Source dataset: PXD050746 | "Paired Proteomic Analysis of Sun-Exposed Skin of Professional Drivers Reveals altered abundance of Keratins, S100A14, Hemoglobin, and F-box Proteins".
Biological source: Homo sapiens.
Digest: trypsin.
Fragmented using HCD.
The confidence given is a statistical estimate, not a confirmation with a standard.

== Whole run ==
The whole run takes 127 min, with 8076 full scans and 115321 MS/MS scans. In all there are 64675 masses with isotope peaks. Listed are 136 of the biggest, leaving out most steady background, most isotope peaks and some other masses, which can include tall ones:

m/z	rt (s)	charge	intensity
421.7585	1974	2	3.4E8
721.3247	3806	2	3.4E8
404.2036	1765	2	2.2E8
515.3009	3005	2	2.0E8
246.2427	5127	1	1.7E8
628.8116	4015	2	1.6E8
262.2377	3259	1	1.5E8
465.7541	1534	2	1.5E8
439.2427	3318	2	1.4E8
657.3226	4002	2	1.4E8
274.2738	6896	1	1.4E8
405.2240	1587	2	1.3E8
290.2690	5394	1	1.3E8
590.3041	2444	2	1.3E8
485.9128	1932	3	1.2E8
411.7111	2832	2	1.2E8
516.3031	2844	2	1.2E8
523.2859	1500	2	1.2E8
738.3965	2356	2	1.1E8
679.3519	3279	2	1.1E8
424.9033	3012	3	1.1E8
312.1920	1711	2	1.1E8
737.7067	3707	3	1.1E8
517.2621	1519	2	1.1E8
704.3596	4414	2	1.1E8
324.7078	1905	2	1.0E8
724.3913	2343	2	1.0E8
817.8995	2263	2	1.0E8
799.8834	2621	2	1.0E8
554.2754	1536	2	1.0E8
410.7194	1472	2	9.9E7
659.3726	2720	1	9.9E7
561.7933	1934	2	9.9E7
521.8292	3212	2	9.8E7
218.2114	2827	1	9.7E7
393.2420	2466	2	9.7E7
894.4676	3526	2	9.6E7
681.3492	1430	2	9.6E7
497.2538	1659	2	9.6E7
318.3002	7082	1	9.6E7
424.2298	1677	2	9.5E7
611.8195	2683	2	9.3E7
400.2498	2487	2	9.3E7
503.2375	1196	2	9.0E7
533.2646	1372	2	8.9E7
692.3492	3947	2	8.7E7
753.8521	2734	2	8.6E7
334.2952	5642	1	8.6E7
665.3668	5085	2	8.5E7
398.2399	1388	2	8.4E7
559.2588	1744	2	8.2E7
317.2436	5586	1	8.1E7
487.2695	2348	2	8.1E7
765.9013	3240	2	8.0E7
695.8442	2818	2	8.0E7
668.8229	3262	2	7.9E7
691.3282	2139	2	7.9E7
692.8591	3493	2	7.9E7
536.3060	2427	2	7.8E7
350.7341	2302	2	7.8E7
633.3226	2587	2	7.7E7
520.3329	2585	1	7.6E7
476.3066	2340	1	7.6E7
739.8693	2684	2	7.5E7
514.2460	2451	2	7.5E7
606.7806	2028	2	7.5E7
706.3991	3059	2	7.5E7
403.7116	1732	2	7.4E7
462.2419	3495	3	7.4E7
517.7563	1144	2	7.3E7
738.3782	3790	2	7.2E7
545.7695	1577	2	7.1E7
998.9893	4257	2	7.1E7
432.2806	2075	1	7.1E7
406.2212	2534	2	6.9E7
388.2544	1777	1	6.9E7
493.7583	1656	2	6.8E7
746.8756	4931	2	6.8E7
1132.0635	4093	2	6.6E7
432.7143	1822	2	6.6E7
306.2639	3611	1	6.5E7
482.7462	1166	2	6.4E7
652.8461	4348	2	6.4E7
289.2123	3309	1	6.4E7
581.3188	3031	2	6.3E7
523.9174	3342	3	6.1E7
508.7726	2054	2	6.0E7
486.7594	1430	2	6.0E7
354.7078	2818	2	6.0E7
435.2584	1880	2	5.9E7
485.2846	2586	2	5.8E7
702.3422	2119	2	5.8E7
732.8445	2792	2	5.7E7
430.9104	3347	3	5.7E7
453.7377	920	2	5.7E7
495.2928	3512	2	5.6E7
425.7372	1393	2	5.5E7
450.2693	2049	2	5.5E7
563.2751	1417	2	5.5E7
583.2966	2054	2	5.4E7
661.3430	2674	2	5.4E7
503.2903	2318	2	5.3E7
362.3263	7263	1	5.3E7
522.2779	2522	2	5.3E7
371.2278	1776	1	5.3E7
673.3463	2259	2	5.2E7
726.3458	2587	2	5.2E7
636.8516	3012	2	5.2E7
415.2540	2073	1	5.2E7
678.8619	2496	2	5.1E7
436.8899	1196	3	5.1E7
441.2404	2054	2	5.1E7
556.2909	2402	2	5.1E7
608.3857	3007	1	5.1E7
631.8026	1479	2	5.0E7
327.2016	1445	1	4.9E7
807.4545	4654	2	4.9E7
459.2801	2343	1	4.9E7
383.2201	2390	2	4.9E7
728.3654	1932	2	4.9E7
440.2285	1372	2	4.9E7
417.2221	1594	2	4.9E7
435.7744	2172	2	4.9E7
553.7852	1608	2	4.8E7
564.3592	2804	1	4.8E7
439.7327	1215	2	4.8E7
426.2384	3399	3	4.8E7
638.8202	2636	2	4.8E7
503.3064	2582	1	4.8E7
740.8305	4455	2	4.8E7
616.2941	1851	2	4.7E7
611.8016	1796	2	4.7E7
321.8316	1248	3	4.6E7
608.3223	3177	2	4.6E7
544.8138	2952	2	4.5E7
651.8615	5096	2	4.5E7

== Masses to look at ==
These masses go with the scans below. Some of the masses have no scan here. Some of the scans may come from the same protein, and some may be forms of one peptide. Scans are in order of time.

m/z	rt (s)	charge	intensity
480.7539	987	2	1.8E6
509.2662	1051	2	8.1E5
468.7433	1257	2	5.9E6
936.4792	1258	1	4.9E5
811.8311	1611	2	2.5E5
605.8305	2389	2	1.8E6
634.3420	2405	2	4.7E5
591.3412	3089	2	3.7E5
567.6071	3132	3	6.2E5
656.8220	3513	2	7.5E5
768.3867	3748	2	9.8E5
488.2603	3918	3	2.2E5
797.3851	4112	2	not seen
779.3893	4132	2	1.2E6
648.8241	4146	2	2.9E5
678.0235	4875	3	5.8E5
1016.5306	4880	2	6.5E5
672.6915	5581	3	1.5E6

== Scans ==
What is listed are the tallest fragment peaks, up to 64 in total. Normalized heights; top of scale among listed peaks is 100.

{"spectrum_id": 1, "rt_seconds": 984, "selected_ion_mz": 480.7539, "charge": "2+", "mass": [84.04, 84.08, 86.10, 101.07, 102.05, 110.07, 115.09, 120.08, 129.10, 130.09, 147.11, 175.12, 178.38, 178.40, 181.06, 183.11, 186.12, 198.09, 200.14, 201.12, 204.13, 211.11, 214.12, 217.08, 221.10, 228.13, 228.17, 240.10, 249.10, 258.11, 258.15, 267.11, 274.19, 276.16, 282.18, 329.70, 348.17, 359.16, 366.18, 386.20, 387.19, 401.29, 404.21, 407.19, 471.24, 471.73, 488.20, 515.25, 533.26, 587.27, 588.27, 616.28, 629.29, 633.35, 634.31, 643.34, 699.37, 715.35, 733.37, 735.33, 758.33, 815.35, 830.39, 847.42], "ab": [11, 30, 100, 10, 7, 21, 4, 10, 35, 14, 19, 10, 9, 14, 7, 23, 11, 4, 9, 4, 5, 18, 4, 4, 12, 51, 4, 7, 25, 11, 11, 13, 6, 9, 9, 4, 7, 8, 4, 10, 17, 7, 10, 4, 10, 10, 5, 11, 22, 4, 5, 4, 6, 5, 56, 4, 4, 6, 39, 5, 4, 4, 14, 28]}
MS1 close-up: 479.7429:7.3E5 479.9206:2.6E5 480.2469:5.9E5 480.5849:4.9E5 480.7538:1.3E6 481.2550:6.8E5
Assignment: LNVTEQEK, probability 99%
From: Alpha-enolase (ENO1, P06733)
Interpreted peaks: 86.10 (imm(L/I)), 634.31 (y(5)), 228.13 (b(2)), 733.37 (y(6)), 129.10 (y(1)-H2O), 84.08 (imm(K-NH3)), 847.42 (y(7)), 183.11 (internal VT-H2O), 533.26 (y(4)), 147.11 (y(1)), 211.11 (b(2)-NH3), 387.19 (y(3)-NH3), 130.09 (y(1)-NH3), 830.39 (y(7)-NH3), 258.11 (internal EQ), 186.12 (internal NV-CO), 84.04 (imm(E-H2O)), 258.15 (y(2)-H2O), 515.25 (y(4)-H2O), 386.20 (y(3)-H2O), 404.21 (y(3)), 101.07 (imm(Q)), 276.16 (y(2)), 200.14 (a(2)), 359.16 (internal TEQ), 240.10 (internal EQ-H2O), 102.05 (imm(E)), 488.20 (internal TEQE), 201.12 (internal VT), 214.12 (internal NV)

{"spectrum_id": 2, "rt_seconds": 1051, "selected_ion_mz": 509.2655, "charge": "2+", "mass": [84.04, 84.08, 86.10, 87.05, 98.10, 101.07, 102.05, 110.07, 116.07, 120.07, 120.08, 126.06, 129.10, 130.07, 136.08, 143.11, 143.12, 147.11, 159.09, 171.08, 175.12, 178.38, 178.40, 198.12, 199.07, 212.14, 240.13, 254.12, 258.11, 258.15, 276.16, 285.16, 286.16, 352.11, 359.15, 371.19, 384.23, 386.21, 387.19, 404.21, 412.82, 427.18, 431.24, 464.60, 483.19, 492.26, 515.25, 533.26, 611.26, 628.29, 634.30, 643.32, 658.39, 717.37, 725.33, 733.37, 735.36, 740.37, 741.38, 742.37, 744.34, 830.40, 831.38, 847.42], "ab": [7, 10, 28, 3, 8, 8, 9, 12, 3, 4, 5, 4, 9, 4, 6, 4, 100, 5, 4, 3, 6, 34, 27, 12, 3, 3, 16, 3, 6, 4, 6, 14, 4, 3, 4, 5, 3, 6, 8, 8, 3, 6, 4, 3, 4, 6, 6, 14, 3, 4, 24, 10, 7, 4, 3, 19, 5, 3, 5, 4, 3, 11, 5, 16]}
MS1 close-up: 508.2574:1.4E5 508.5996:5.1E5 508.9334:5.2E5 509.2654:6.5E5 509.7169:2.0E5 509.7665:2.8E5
Relative to scan 1, this peptide measures about 57.02 Da heavier. Shared peaks include that scan's y(1), y(2), y(3), y(4), y(5), y(6) and y(7). Shifted by that mass: that scan's b(2) to 285.16.
Assignment: (+57.02)-LNVTEQEK, probability 90%
From: Alpha-enolase (ENO1, P06733)
Interpreted peaks: 143.12 (a(1)), 86.10 (imm(L/I)), 634.30 (y(5)), 733.37 (y(6)), 847.42 (y(7)), 285.16 (b(2)), 533.26 (y(4)), 830.40 (y(7)-NH3), 84.08 (imm(K-NH3)), 129.10 (y(1)-H2O), 102.05 (imm(E)), 404.21 (y(3)), 101.07 (imm(Q)), 387.19 (y(3)-NH3), 84.04 (imm(E-H2O)), 386.21 (y(3)-H2O), 515.25 (y(4)-H2O), 258.11 (internal EQ), 276.16 (y(2)), 147.11 (y(1)), 742.37 (b(6)), 258.15 (y(2)-H2O), 87.05 (imm(N)), 384.23 (b(3))

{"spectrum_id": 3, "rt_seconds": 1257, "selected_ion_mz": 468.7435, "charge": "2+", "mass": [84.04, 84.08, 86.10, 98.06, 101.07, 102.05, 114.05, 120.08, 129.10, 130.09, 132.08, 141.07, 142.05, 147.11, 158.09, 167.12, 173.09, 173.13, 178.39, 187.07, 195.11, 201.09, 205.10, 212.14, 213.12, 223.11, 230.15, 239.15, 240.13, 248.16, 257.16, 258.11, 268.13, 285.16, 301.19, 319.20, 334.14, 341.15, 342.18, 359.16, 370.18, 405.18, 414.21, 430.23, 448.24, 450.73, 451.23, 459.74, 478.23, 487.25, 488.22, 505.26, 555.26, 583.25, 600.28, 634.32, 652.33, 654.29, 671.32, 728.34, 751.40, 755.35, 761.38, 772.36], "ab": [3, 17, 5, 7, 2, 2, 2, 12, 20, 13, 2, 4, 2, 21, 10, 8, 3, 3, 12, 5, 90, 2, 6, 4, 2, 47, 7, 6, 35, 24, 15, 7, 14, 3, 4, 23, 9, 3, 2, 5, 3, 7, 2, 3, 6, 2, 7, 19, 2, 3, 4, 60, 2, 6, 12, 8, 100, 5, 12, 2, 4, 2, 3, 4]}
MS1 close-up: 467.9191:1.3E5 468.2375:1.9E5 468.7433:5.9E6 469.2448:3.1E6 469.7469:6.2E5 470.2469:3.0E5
Assignment: (+57.02)-QVFGEATK, probability 85%
From: Cathepsin D (CTSD, P07339)
Interpreted peaks: 652.33 (y(6)), 505.26 (y(5)), 248.16 (y(2)), 319.20 (y(3)), 147.11 (y(1)), 129.10 (y(1)-H2O), 459.74 (p-H2O++), 84.08 (imm(K-NH3)), 257.16 (a(2)), 268.13 (b(2)-NH3), 130.09 (y(1)-NH3), 120.08 (imm(F)), 600.28 (b(5)-H2O), 671.32 (b(6)-H2O), 158.09 (a(1)), 334.14 (internal FGE), 634.32 (y(6)-H2O), 230.15 (y(2)-H2O), 258.11 (internal GEA), 405.18 (internal FGEA), 448.24 (y(4)), 205.10 (internal FG), 187.07 (internal GE), 359.16 (internal GEAT), 751.40 (y(7)), 772.36 (b(7)-H2O), 301.19 (y(3)-H2O), 430.23 (y(4)-H2O), 84.04 (imm(E-H2O)), 487.25 (y(5)-H2O), 285.16 (b(2)), 173.09 (internal AT), 201.09 (internal EA), 102.05 (imm(E)), 414.21 (b(3)-H2O), 101.07 (imm(Q))

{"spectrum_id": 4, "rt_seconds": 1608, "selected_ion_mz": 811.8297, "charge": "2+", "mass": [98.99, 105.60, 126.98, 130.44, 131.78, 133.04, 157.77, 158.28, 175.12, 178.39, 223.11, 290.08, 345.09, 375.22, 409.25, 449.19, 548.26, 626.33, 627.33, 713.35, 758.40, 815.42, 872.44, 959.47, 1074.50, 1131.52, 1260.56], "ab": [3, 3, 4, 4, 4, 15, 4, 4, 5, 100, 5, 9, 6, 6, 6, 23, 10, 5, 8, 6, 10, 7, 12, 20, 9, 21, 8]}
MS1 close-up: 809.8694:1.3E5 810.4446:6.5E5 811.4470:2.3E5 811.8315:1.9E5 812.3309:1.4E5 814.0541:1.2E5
Assignment: DSC(+57.02)EGDSGGPLVC(+57.02)NR, probability 99%
From: Kallikrein-13 (KLK13, Q9UKR3)
Interpreted peaks: 449.19 (y(3)), 1131.52 (y(11)), 959.47 (y(9)), 133.04 (imm(C(cam))), 872.44 (y(8)), 758.40 (y(6)), 548.26 (y(4)), 1074.50 (y(10)), 290.08 (internal C(+57.02)E), 1260.56 (y(12)), 815.42 (y(7)), 345.09 (b(3)-H2O), 175.12 (y(1))

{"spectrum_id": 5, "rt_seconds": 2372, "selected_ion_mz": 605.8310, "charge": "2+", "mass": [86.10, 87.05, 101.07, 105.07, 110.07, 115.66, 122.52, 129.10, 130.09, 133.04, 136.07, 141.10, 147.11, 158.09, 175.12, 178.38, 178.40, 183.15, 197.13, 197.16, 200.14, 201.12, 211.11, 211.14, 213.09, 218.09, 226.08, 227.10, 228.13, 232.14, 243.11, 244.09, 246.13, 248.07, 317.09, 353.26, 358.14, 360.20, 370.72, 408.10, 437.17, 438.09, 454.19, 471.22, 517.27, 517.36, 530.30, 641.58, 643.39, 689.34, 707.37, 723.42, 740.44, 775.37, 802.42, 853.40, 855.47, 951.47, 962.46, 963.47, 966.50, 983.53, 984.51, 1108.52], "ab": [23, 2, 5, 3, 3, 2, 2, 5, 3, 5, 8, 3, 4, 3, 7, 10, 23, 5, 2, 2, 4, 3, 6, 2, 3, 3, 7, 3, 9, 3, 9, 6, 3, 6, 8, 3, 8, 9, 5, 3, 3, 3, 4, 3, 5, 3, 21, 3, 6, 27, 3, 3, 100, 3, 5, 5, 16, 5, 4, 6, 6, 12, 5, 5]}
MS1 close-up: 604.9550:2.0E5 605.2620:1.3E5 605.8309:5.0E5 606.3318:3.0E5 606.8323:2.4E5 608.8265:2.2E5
Assignment: INQDPLGIQGR, probability 99%
From: Alpha-N-acetylgalactosaminidase (NAGA, P17050)
Interpreted peaks: 740.44 (y(7)), 86.10 (imm(L/I)), 530.30 (y(5)), 855.47 (y(8)), 983.53 (y(9)), 228.13 (b(2)), 243.11 (internal NQ), 360.20 (y(3)), 358.14 (internal NQD), 175.12 (y(1)), 244.09 (internal QD), 966.50 (y(9)-NH3), 643.39 (y(6)), 211.11 (b(2)-NH3), 101.07 (imm(Q)), 370.72 (y(7)++), 183.15 (internal PL-CO), 200.14 (a(2)), 454.19 (b(4)-NH3), 232.14 (y(2)), 213.09 (internal DP), 723.42 (y(7)-NH3), 471.22 (b(4)), 158.09 (y(1)-NH3), 211.14 (internal PL), 87.05 (imm(N))

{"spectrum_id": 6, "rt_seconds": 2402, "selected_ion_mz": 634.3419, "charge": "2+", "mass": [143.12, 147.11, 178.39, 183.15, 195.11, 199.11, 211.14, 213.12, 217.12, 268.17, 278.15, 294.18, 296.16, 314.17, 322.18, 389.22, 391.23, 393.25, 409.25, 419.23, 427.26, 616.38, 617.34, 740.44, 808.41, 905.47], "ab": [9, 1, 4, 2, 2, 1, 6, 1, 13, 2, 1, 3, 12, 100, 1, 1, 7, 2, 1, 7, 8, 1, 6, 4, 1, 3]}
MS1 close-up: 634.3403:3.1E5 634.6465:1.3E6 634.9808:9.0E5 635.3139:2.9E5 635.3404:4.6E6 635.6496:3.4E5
Assignment: (+57.02)-INQDPLGIQGR, probability 40% / TTNSSWVVVFK, probability 10%
The evidence is split between these peptides.
From: Alpha-N-acetylgalactosaminidase (NAGA, P17050), if the peptide is right
Interpreted peaks (best match): 143.12 (a(1)), 419.23 (y(8)-H2O++), 740.44 (y(7))

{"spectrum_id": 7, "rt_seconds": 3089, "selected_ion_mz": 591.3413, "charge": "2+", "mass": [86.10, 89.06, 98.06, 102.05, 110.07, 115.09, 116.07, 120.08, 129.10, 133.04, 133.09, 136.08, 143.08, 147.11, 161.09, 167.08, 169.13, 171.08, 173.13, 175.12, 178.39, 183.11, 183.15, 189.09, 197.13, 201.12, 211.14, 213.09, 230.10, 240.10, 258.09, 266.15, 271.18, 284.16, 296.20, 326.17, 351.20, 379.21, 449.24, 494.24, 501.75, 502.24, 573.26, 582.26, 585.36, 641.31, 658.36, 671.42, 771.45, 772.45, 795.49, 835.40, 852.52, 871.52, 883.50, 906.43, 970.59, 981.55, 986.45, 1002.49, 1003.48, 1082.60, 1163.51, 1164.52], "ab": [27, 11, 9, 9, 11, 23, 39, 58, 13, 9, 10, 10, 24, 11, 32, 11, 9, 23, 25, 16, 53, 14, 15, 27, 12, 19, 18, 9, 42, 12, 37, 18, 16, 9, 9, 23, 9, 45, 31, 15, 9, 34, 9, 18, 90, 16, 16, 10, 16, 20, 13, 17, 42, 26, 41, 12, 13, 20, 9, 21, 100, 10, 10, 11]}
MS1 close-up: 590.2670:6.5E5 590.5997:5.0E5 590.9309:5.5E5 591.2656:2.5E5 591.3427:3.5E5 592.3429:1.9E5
Assignment: VTEGPIPEVLK, probability 99%
From: Cathepsin D (CTSD, P07339)
Interpreted peaks: 585.36 (y(5)), 852.52 (y(8)), 86.10 (imm(L/I)), 173.13 (a(2)), 981.55 (y(9)), 201.12 (b(2)), 183.11 (b(2)-H2O), 795.49 (y(7)), 129.10 (y(1)-H2O), 147.11 (y(1)), 1082.60 (y(10)), 102.05 (imm(E))

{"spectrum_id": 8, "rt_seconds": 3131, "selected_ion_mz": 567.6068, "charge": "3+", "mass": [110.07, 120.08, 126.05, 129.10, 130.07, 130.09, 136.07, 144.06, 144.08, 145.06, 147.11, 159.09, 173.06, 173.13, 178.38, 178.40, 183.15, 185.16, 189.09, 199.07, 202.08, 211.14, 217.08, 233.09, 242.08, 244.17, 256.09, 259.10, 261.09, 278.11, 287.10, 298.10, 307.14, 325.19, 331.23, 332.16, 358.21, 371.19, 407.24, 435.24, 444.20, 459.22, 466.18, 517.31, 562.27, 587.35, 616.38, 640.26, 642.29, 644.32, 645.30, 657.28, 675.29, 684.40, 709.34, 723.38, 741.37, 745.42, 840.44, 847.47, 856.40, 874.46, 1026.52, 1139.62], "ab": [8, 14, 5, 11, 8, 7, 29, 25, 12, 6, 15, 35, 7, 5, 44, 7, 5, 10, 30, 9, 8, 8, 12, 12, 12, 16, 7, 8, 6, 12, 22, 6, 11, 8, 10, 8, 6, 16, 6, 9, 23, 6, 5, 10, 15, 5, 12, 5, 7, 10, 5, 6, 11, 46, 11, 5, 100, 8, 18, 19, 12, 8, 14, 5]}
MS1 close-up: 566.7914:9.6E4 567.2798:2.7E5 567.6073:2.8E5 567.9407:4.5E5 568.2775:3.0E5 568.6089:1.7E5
Assignment: DTGSSNLWVPSIHC(+57.02)K, probability 99%
From: Cathepsin D (CTSD, P07339)
Interpreted peaks: 741.37 (y(6)), 159.09 (imm(W)), 189.09 (a(2)), 444.20 (y(3)), 840.44 (y(7)), 371.19 (y(6)++), 147.11 (y(1)), 1026.52 (y(8)), 217.08 (b(2)), 675.29 (b(7)), 307.14 (y(2)), 129.10 (y(1)-H2O), 644.32 (y(5)), 435.24 (internal PSIH), 199.07 (b(2)-H2O), 110.07 (imm(H)), 130.09 (y(1)-NH3), 256.09 (b(3)-H2O), 657.28 (b(7)-H2O), 1139.62 (y(9))

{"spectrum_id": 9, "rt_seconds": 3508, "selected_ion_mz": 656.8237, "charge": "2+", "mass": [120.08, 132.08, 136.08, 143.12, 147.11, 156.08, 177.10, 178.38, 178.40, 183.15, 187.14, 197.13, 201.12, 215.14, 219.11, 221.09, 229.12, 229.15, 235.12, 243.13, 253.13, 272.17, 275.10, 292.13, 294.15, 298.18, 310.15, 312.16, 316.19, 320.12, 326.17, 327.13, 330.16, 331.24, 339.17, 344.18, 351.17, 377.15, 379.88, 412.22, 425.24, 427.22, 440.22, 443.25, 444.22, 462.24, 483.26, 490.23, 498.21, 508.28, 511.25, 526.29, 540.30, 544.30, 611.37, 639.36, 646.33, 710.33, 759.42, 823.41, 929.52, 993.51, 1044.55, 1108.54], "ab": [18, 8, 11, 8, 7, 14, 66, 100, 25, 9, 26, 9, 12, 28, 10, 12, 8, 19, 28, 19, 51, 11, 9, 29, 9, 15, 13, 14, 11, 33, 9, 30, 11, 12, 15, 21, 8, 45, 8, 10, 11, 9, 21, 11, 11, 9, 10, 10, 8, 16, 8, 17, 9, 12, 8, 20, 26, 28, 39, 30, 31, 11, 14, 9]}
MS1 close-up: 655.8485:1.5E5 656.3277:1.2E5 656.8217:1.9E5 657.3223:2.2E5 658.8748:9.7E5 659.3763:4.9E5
Assignment: (+57.02)-FDGILGM(+15.99)AYPR, probability 85%
From: Cathepsin D (CTSD, P07339)
Interpreted peaks: 177.10 (a(1)), 377.15 (b(3)), 759.42 (y(7)-CH4SO), 320.12 (b(2)), 929.52 (y(9)-CH4SO), 823.41 (y(7)), 292.13 (a(2)), 710.33 (y(6)), 646.33 (y(6)-CH4SO), 120.08 (imm(F)), 1044.55 (y(10)-CH4SO), 993.51 (y(9)), 136.08 (imm(Y)), 272.17 (y(2)), 490.23 (b(4)), 462.24 (a(4)), 1108.54 (y(10))

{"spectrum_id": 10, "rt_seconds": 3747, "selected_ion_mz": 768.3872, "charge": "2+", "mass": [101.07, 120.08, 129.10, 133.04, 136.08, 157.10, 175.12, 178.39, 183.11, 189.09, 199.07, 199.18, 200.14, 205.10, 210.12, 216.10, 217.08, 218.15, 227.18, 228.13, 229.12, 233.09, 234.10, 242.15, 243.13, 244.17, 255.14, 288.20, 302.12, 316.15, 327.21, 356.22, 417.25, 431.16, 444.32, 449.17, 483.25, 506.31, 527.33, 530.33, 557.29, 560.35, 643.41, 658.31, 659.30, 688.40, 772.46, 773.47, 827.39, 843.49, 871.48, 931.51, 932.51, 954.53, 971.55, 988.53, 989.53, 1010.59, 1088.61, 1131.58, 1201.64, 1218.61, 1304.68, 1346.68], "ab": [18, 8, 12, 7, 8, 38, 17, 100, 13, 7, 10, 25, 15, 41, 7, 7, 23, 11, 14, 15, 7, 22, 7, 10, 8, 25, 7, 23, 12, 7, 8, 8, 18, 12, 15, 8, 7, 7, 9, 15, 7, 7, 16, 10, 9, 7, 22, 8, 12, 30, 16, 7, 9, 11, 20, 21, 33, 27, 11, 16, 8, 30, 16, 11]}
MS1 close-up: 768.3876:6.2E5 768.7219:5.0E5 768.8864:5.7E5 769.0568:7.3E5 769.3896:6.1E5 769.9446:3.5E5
Assignment: TMSEVGGSVEDLIAK, probability 99%
From: Cathepsin D (CTSD, P07339)
Interpreted peaks: 205.10 (a(2)), 233.09 (b(2)), 988.53 (y(10)), 200.14 (y(2)-H2O), 444.32 (y(4)), 129.10 (y(1)-H2O), 302.12 (b(3)-H2O), 431.16 (b(4)-H2O), 218.15 (y(2)), 449.17 (b(4)), 688.40 (y(6)), 931.51 (y(9))
Likely also present: QVVSSSEQLQSC(+57.02)QAEIIELR, 3+, precursor 768.72. Ions: 175.12 (y(1)), 228.13 (b(2)), 288.20 (y(2)), 327.21 (b(3)), 417.25 (y(3)), 530.33 (y(4)), 643.41 (y(5)), 772.46 (y(6)), 843.49 (y(7)), 971.55 (y(8)), 1131.58 (y(9)), 1218.61 (y(10)), 1346.68 (y(11))

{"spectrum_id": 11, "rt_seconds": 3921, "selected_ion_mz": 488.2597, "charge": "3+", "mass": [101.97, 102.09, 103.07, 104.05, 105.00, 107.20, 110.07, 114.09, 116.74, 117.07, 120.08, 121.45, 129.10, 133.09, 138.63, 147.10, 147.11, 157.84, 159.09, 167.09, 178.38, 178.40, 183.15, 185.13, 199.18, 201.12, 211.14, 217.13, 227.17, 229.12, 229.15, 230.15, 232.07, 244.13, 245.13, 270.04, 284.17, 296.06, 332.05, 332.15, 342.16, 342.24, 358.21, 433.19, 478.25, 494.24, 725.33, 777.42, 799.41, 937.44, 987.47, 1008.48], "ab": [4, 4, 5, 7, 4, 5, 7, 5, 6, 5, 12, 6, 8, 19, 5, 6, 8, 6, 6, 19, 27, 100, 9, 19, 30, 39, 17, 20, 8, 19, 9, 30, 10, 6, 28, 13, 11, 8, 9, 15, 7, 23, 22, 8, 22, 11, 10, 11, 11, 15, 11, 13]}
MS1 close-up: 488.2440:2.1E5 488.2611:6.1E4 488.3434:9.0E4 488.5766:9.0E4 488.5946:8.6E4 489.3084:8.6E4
Assignment: LLDIAC(+57.02)WIH(+57.02)HK, probability 70%
From: Cathepsin D (CTSD, P07339), if the peptide is right
Interpreted peaks: 199.18 (a(2)), 478.25 (y(3)), 937.44 (y(6)), 1008.48 (y(7)), 777.42 (y(5)), 284.17 (y(2)), 129.10 (y(1)-H2O), 227.17 (b(2)), 147.11 (y(1)), 110.07 (imm(H)), 159.09 (imm(W))

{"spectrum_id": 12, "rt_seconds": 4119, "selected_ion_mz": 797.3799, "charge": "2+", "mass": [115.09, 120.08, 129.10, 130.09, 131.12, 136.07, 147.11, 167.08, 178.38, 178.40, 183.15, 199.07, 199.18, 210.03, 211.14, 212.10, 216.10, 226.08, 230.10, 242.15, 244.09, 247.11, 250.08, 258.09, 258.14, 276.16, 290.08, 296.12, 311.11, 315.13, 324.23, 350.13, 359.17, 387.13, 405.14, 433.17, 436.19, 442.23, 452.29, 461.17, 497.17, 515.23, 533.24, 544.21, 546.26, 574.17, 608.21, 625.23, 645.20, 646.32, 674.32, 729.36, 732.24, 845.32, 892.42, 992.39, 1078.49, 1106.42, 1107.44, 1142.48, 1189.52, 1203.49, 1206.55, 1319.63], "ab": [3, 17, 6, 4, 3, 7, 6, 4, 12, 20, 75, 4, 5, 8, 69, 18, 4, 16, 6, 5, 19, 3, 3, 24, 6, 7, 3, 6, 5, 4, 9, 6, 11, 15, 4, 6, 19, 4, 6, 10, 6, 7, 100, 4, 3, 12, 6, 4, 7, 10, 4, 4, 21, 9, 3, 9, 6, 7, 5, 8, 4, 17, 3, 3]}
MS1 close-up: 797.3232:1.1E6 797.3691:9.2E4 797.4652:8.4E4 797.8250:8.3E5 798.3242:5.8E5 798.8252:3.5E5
Assignment: PLIQGEYM(+15.99)IPC(+57.02)EK, probability 90%
From: Cathepsin D (CTSD, P07339)
Interpreted peaks: 533.24 (y(4)), 183.15 (a(2)), 211.14 (b(2)), 258.09 (internal PC(+57.02)), 436.19 (y(3)), 387.13 (internal PC(+57.02)E), 646.32 (y(5)), 324.23 (b(3)), 1142.48 (y(9)), 276.16 (y(2)), 136.07 (imm(Y)), 515.23 (y(4)-H2O), 350.13 (internal GEY), 147.11 (y(1)), 230.10 (internal PC(+57.02)-CO), 258.14 (y(2)-H2O), 129.10 (y(1)-H2O), 497.17 (internal GEYM(+15.99)), 1078.49 (y(9)-CH4SO), 452.29 (b(4)), 242.15 (internal IQ), 311.11 (internal YM(+15.99)), 729.36 (y(6)-CH4SO), 315.13 (internal QGE), 130.09 (y(1)-NH3), 892.42 (y(7)-CH4SO), 1206.55 (y(10)-CH4SO), 1319.63 (y(11)-CH4SO), 290.08 (internal C(+57.02)E)

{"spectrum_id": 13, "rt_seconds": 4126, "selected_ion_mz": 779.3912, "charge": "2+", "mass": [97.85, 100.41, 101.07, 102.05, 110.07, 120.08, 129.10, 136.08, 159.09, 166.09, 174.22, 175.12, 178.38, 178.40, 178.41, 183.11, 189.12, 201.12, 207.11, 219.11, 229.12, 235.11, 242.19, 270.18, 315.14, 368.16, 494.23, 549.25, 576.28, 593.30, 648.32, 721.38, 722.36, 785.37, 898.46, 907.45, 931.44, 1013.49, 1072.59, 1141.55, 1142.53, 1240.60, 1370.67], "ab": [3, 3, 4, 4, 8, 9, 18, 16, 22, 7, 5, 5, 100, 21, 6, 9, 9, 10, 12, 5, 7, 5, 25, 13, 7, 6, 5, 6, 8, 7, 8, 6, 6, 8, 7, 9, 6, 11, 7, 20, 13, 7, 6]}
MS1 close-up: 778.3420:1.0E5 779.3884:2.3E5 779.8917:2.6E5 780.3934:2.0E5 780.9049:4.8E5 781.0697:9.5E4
Assignment: AYWQVHLDQVEVA, probability 99%
From: Cathepsin D (CTSD, P07339)
Interpreted peaks: 159.09 (imm(W)), 1141.55 (b(9)), 136.08 (imm(Y)), 207.11 (a(2)), 1013.49 (b(8)), 189.12 (y(2)), 110.07 (imm(H)), 785.37 (b(6)), 648.32 (b(5)), 898.46 (b(7)), 1240.60 (b(10)), 549.25 (b(4)), 235.11 (b(2)), 101.07 (imm(Q)), 102.05 (imm(E))

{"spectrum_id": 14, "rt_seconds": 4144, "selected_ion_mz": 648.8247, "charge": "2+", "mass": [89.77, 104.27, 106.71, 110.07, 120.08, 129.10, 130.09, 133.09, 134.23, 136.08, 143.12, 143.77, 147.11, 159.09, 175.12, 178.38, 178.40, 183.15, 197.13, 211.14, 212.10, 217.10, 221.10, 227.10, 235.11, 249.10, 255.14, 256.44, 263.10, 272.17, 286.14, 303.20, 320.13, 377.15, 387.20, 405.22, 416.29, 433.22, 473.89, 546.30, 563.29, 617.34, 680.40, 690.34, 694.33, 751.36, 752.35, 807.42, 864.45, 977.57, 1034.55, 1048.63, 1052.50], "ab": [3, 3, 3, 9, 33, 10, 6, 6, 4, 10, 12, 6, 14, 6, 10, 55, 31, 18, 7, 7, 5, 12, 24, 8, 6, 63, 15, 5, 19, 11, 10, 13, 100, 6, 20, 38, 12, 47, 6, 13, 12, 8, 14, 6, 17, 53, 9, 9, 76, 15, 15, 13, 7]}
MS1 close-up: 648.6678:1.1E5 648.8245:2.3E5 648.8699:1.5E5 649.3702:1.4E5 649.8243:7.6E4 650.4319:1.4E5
Assignment: FDGILGM(+57.02)AYPR, probability 50%
From: Cathepsin D (CTSD, P07339), if the peptide is right
Interpreted peaks: 864.45 (y(7)), 751.36 (y(6)), 120.08 (imm(F)), 263.10 (b(2)), 694.33 (y(5)), 1034.55 (y(9)), 255.14 (y(2)-NH3), 546.30 (b(5)), 272.17 (y(2)), 286.14 (internal DGI), 175.12 (y(1)), 136.08 (imm(Y)), 235.11 (a(2))

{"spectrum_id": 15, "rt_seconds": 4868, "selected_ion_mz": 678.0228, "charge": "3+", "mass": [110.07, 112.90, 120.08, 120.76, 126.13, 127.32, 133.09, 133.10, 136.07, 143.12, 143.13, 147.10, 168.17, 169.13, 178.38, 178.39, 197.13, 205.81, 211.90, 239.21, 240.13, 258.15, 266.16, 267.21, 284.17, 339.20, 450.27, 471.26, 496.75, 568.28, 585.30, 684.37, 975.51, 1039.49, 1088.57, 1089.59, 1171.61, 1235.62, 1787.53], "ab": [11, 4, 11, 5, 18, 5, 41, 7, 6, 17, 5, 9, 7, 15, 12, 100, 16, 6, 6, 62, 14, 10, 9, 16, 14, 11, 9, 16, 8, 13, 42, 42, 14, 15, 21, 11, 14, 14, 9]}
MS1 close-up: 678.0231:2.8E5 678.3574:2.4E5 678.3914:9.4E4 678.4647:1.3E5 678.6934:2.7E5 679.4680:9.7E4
Assignment: (+57.02)-ISVNNVLPVFDNLM(+15.99)QQK, probability 40%
From: Cathepsin D (CTSD, P07339), if the peptide is right
Interpreted peaks: 585.30 (b(5)), 684.37 (b(6)), 143.12 (a(1)), 471.26 (b(4)), 1039.49 (y(8)), 240.13 (b(2)-H2O), 1235.62 (y(10)), 1171.61 (y(10)-CH4SO), 568.28 (b(5)-NH3), 339.20 (b(3)-H2O), 120.08 (imm(F)), 258.15 (b(2))

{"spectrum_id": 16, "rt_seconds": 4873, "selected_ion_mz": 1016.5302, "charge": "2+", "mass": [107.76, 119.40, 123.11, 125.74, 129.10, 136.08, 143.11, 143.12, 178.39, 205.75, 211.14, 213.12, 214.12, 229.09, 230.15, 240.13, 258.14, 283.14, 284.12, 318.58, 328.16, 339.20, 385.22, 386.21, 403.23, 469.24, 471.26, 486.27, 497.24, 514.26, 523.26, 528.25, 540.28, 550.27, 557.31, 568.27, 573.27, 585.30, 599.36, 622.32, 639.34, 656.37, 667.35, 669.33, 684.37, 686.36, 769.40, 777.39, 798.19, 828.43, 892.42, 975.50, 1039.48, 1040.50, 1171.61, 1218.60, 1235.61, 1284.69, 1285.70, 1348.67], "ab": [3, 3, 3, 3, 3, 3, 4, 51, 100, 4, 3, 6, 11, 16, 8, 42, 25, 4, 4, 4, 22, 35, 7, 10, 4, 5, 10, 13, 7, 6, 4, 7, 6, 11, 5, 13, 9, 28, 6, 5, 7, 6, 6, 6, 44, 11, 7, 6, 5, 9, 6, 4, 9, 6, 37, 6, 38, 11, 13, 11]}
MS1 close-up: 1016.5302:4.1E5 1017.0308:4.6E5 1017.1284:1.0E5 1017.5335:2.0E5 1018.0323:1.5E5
Assignment: (+57.02)-ISVNNVLPVFDNLM(+15.99)QQK, probability 75%
From: Cathepsin D (CTSD, P07339), if the peptide is right
Interpreted peaks: 143.12 (a(1)), 684.37 (b(6)), 240.13 (b(2)-H2O), 1235.61 (y(10)), 1171.61 (y(10)-CH4SO), 339.20 (b(3)-H2O), 585.30 (b(5)), 258.14 (b(2)), 328.16 (internal VNN), 229.09 (internal NN), 568.27 (b(5)-NH3), 1285.70 (y(11)-CH4SO isotope), 486.27 (y(4)-CH4SO), 1348.67 (y(11)), 214.12 (internal VN), 1284.69 (y(11)-CH4SO), 550.27 (y(4)), 386.21 (y(3)-NH3), 471.26 (b(4)), 1039.48 (y(8)), 230.15 (a(2)), 385.22 (y(3)-H2O), 777.39 (y(6)), 599.36 (y(5)-CH4SO), 656.37 (a(6)), 1218.60 (y(10)-NH3), 892.42 (y(7)), 557.31 (a(5)), 403.23 (y(3)), 211.14 (internal LP), 129.10 (y(1)-H2O)

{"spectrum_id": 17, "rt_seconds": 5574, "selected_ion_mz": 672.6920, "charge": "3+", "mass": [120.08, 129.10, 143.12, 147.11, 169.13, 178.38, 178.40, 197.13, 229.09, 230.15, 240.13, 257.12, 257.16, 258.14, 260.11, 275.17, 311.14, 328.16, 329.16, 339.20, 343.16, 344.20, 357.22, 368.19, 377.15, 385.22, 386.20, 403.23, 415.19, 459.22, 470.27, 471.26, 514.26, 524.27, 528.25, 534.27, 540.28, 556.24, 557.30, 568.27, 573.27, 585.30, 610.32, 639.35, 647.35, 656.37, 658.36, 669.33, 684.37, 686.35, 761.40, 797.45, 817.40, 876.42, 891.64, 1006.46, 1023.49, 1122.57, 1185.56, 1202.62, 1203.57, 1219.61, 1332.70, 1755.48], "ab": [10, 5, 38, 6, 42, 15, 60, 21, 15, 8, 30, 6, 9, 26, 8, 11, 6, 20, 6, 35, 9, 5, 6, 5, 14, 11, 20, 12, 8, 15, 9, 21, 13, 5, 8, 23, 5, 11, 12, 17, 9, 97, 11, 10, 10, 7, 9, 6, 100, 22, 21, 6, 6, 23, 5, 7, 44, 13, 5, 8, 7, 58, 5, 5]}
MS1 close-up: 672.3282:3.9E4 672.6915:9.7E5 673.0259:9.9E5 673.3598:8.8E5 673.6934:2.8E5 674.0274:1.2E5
Assignment: (+57.02)-ISVNNVLPVFDNLMQQK, probability 75%
From: Cathepsin D (CTSD, P07339), if the peptide is right
Interpreted peaks: 684.37 (b(6)), 585.30 (b(5)), 1219.61 (y(10)), 1023.49 (y(8)), 169.13 (internal PV-CO), 143.12 (a(1)), 339.20 (b(3)-H2O), 240.13 (b(2)-H2O), 258.14 (b(2)), 876.42 (y(7)), 534.27 (y(4)), 686.35 (internal PVFDNL), 197.13 (internal PV), 471.26 (b(4)), 761.40 (y(6)), 328.16 (internal VNN), 386.20 (y(3)-NH3), 568.27 (b(5)-NH3), 459.22 (internal PVFD), 229.09 (internal NN), 377.15 (internal FDN), 1122.57 (y(9)), 557.30 (a(5)), 403.23 (y(3)), 385.22 (y(3)-H2O), 610.32 (y(10)++), 275.17 (y(2)), 120.08 (imm(F)), 647.35 (y(5)), 257.16 (y(2)-H2O), 343.16 (internal DNL), 573.27 (internal PVFDN), 230.15 (a(2)), 415.19 (internal SVNN), 260.11 (internal MQ), 656.37 (a(6)), 1006.46 (y(8)-NH3), 257.12 (internal QQ), 797.45 (b(7)), 147.11 (y(1)), 357.22 (b(3)), 344.20 (internal PVF), 129.10 (y(1)-H2O), 1332.70 (y(11))

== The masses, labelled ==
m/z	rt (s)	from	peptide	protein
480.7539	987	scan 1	LNVTEQEK	ENO1
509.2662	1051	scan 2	(+57.02)-LNVTEQEK	ENO1
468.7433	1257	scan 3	(+57.02)-QVFGEATK	CTSD
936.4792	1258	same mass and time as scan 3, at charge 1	(+57.02)-QVFGEATK	CTSD
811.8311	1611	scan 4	DSC(+57.02)EGDSGGPLVC(+57.02)NR	KLK13
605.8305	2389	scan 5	INQDPLGIQGR	NAGA
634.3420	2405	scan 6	(+57.02)-INQDPLGIQGR (only a guess)	NAGA, if the peptide is right
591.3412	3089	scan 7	VTEGPIPEVLK	CTSD
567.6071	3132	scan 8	DTGSSNLWVPSIHC(+57.02)K	CTSD
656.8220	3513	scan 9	(+57.02)-FDGILGM(+15.99)AYPR	CTSD
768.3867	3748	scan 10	TMSEVGGSVEDLIAK	CTSD
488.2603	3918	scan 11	LLDIAC(+57.02)WIH(+57.02)HK (uncertain)	CTSD, if the peptide is right
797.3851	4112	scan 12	PLIQGEYM(+15.99)IPC(+57.02)EK	CTSD
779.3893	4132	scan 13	AYWQVHLDQVEVA	CTSD
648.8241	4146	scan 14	FDGILGM(+57.02)AYPR (only a guess)	CTSD, if the peptide is right
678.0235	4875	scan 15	(+57.02)-ISVNNVLPVFDNLM(+15.99)QQK (only a guess)	CTSD, if the peptide is right
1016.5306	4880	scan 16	(+57.02)-ISVNNVLPVFDNLM(+15.99)QQK (uncertain)	CTSD, if the peptide is right
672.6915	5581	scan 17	(+57.02)-ISVNNVLPVFDNLMQQK (uncertain)	CTSD, if the peptide is right

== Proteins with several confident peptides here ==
- Scans 3, 7, 8, 9, 10, 12 and 13: 7 peptides of Cathepsin D (CTSD, P07339). These scans cover residues 35-49, 62-72, 97-111, 177-184, 195-205, 268-280 and 319-331 of its 412 residues. Scans 11, 14, 15, 16 and 17 may belong here too.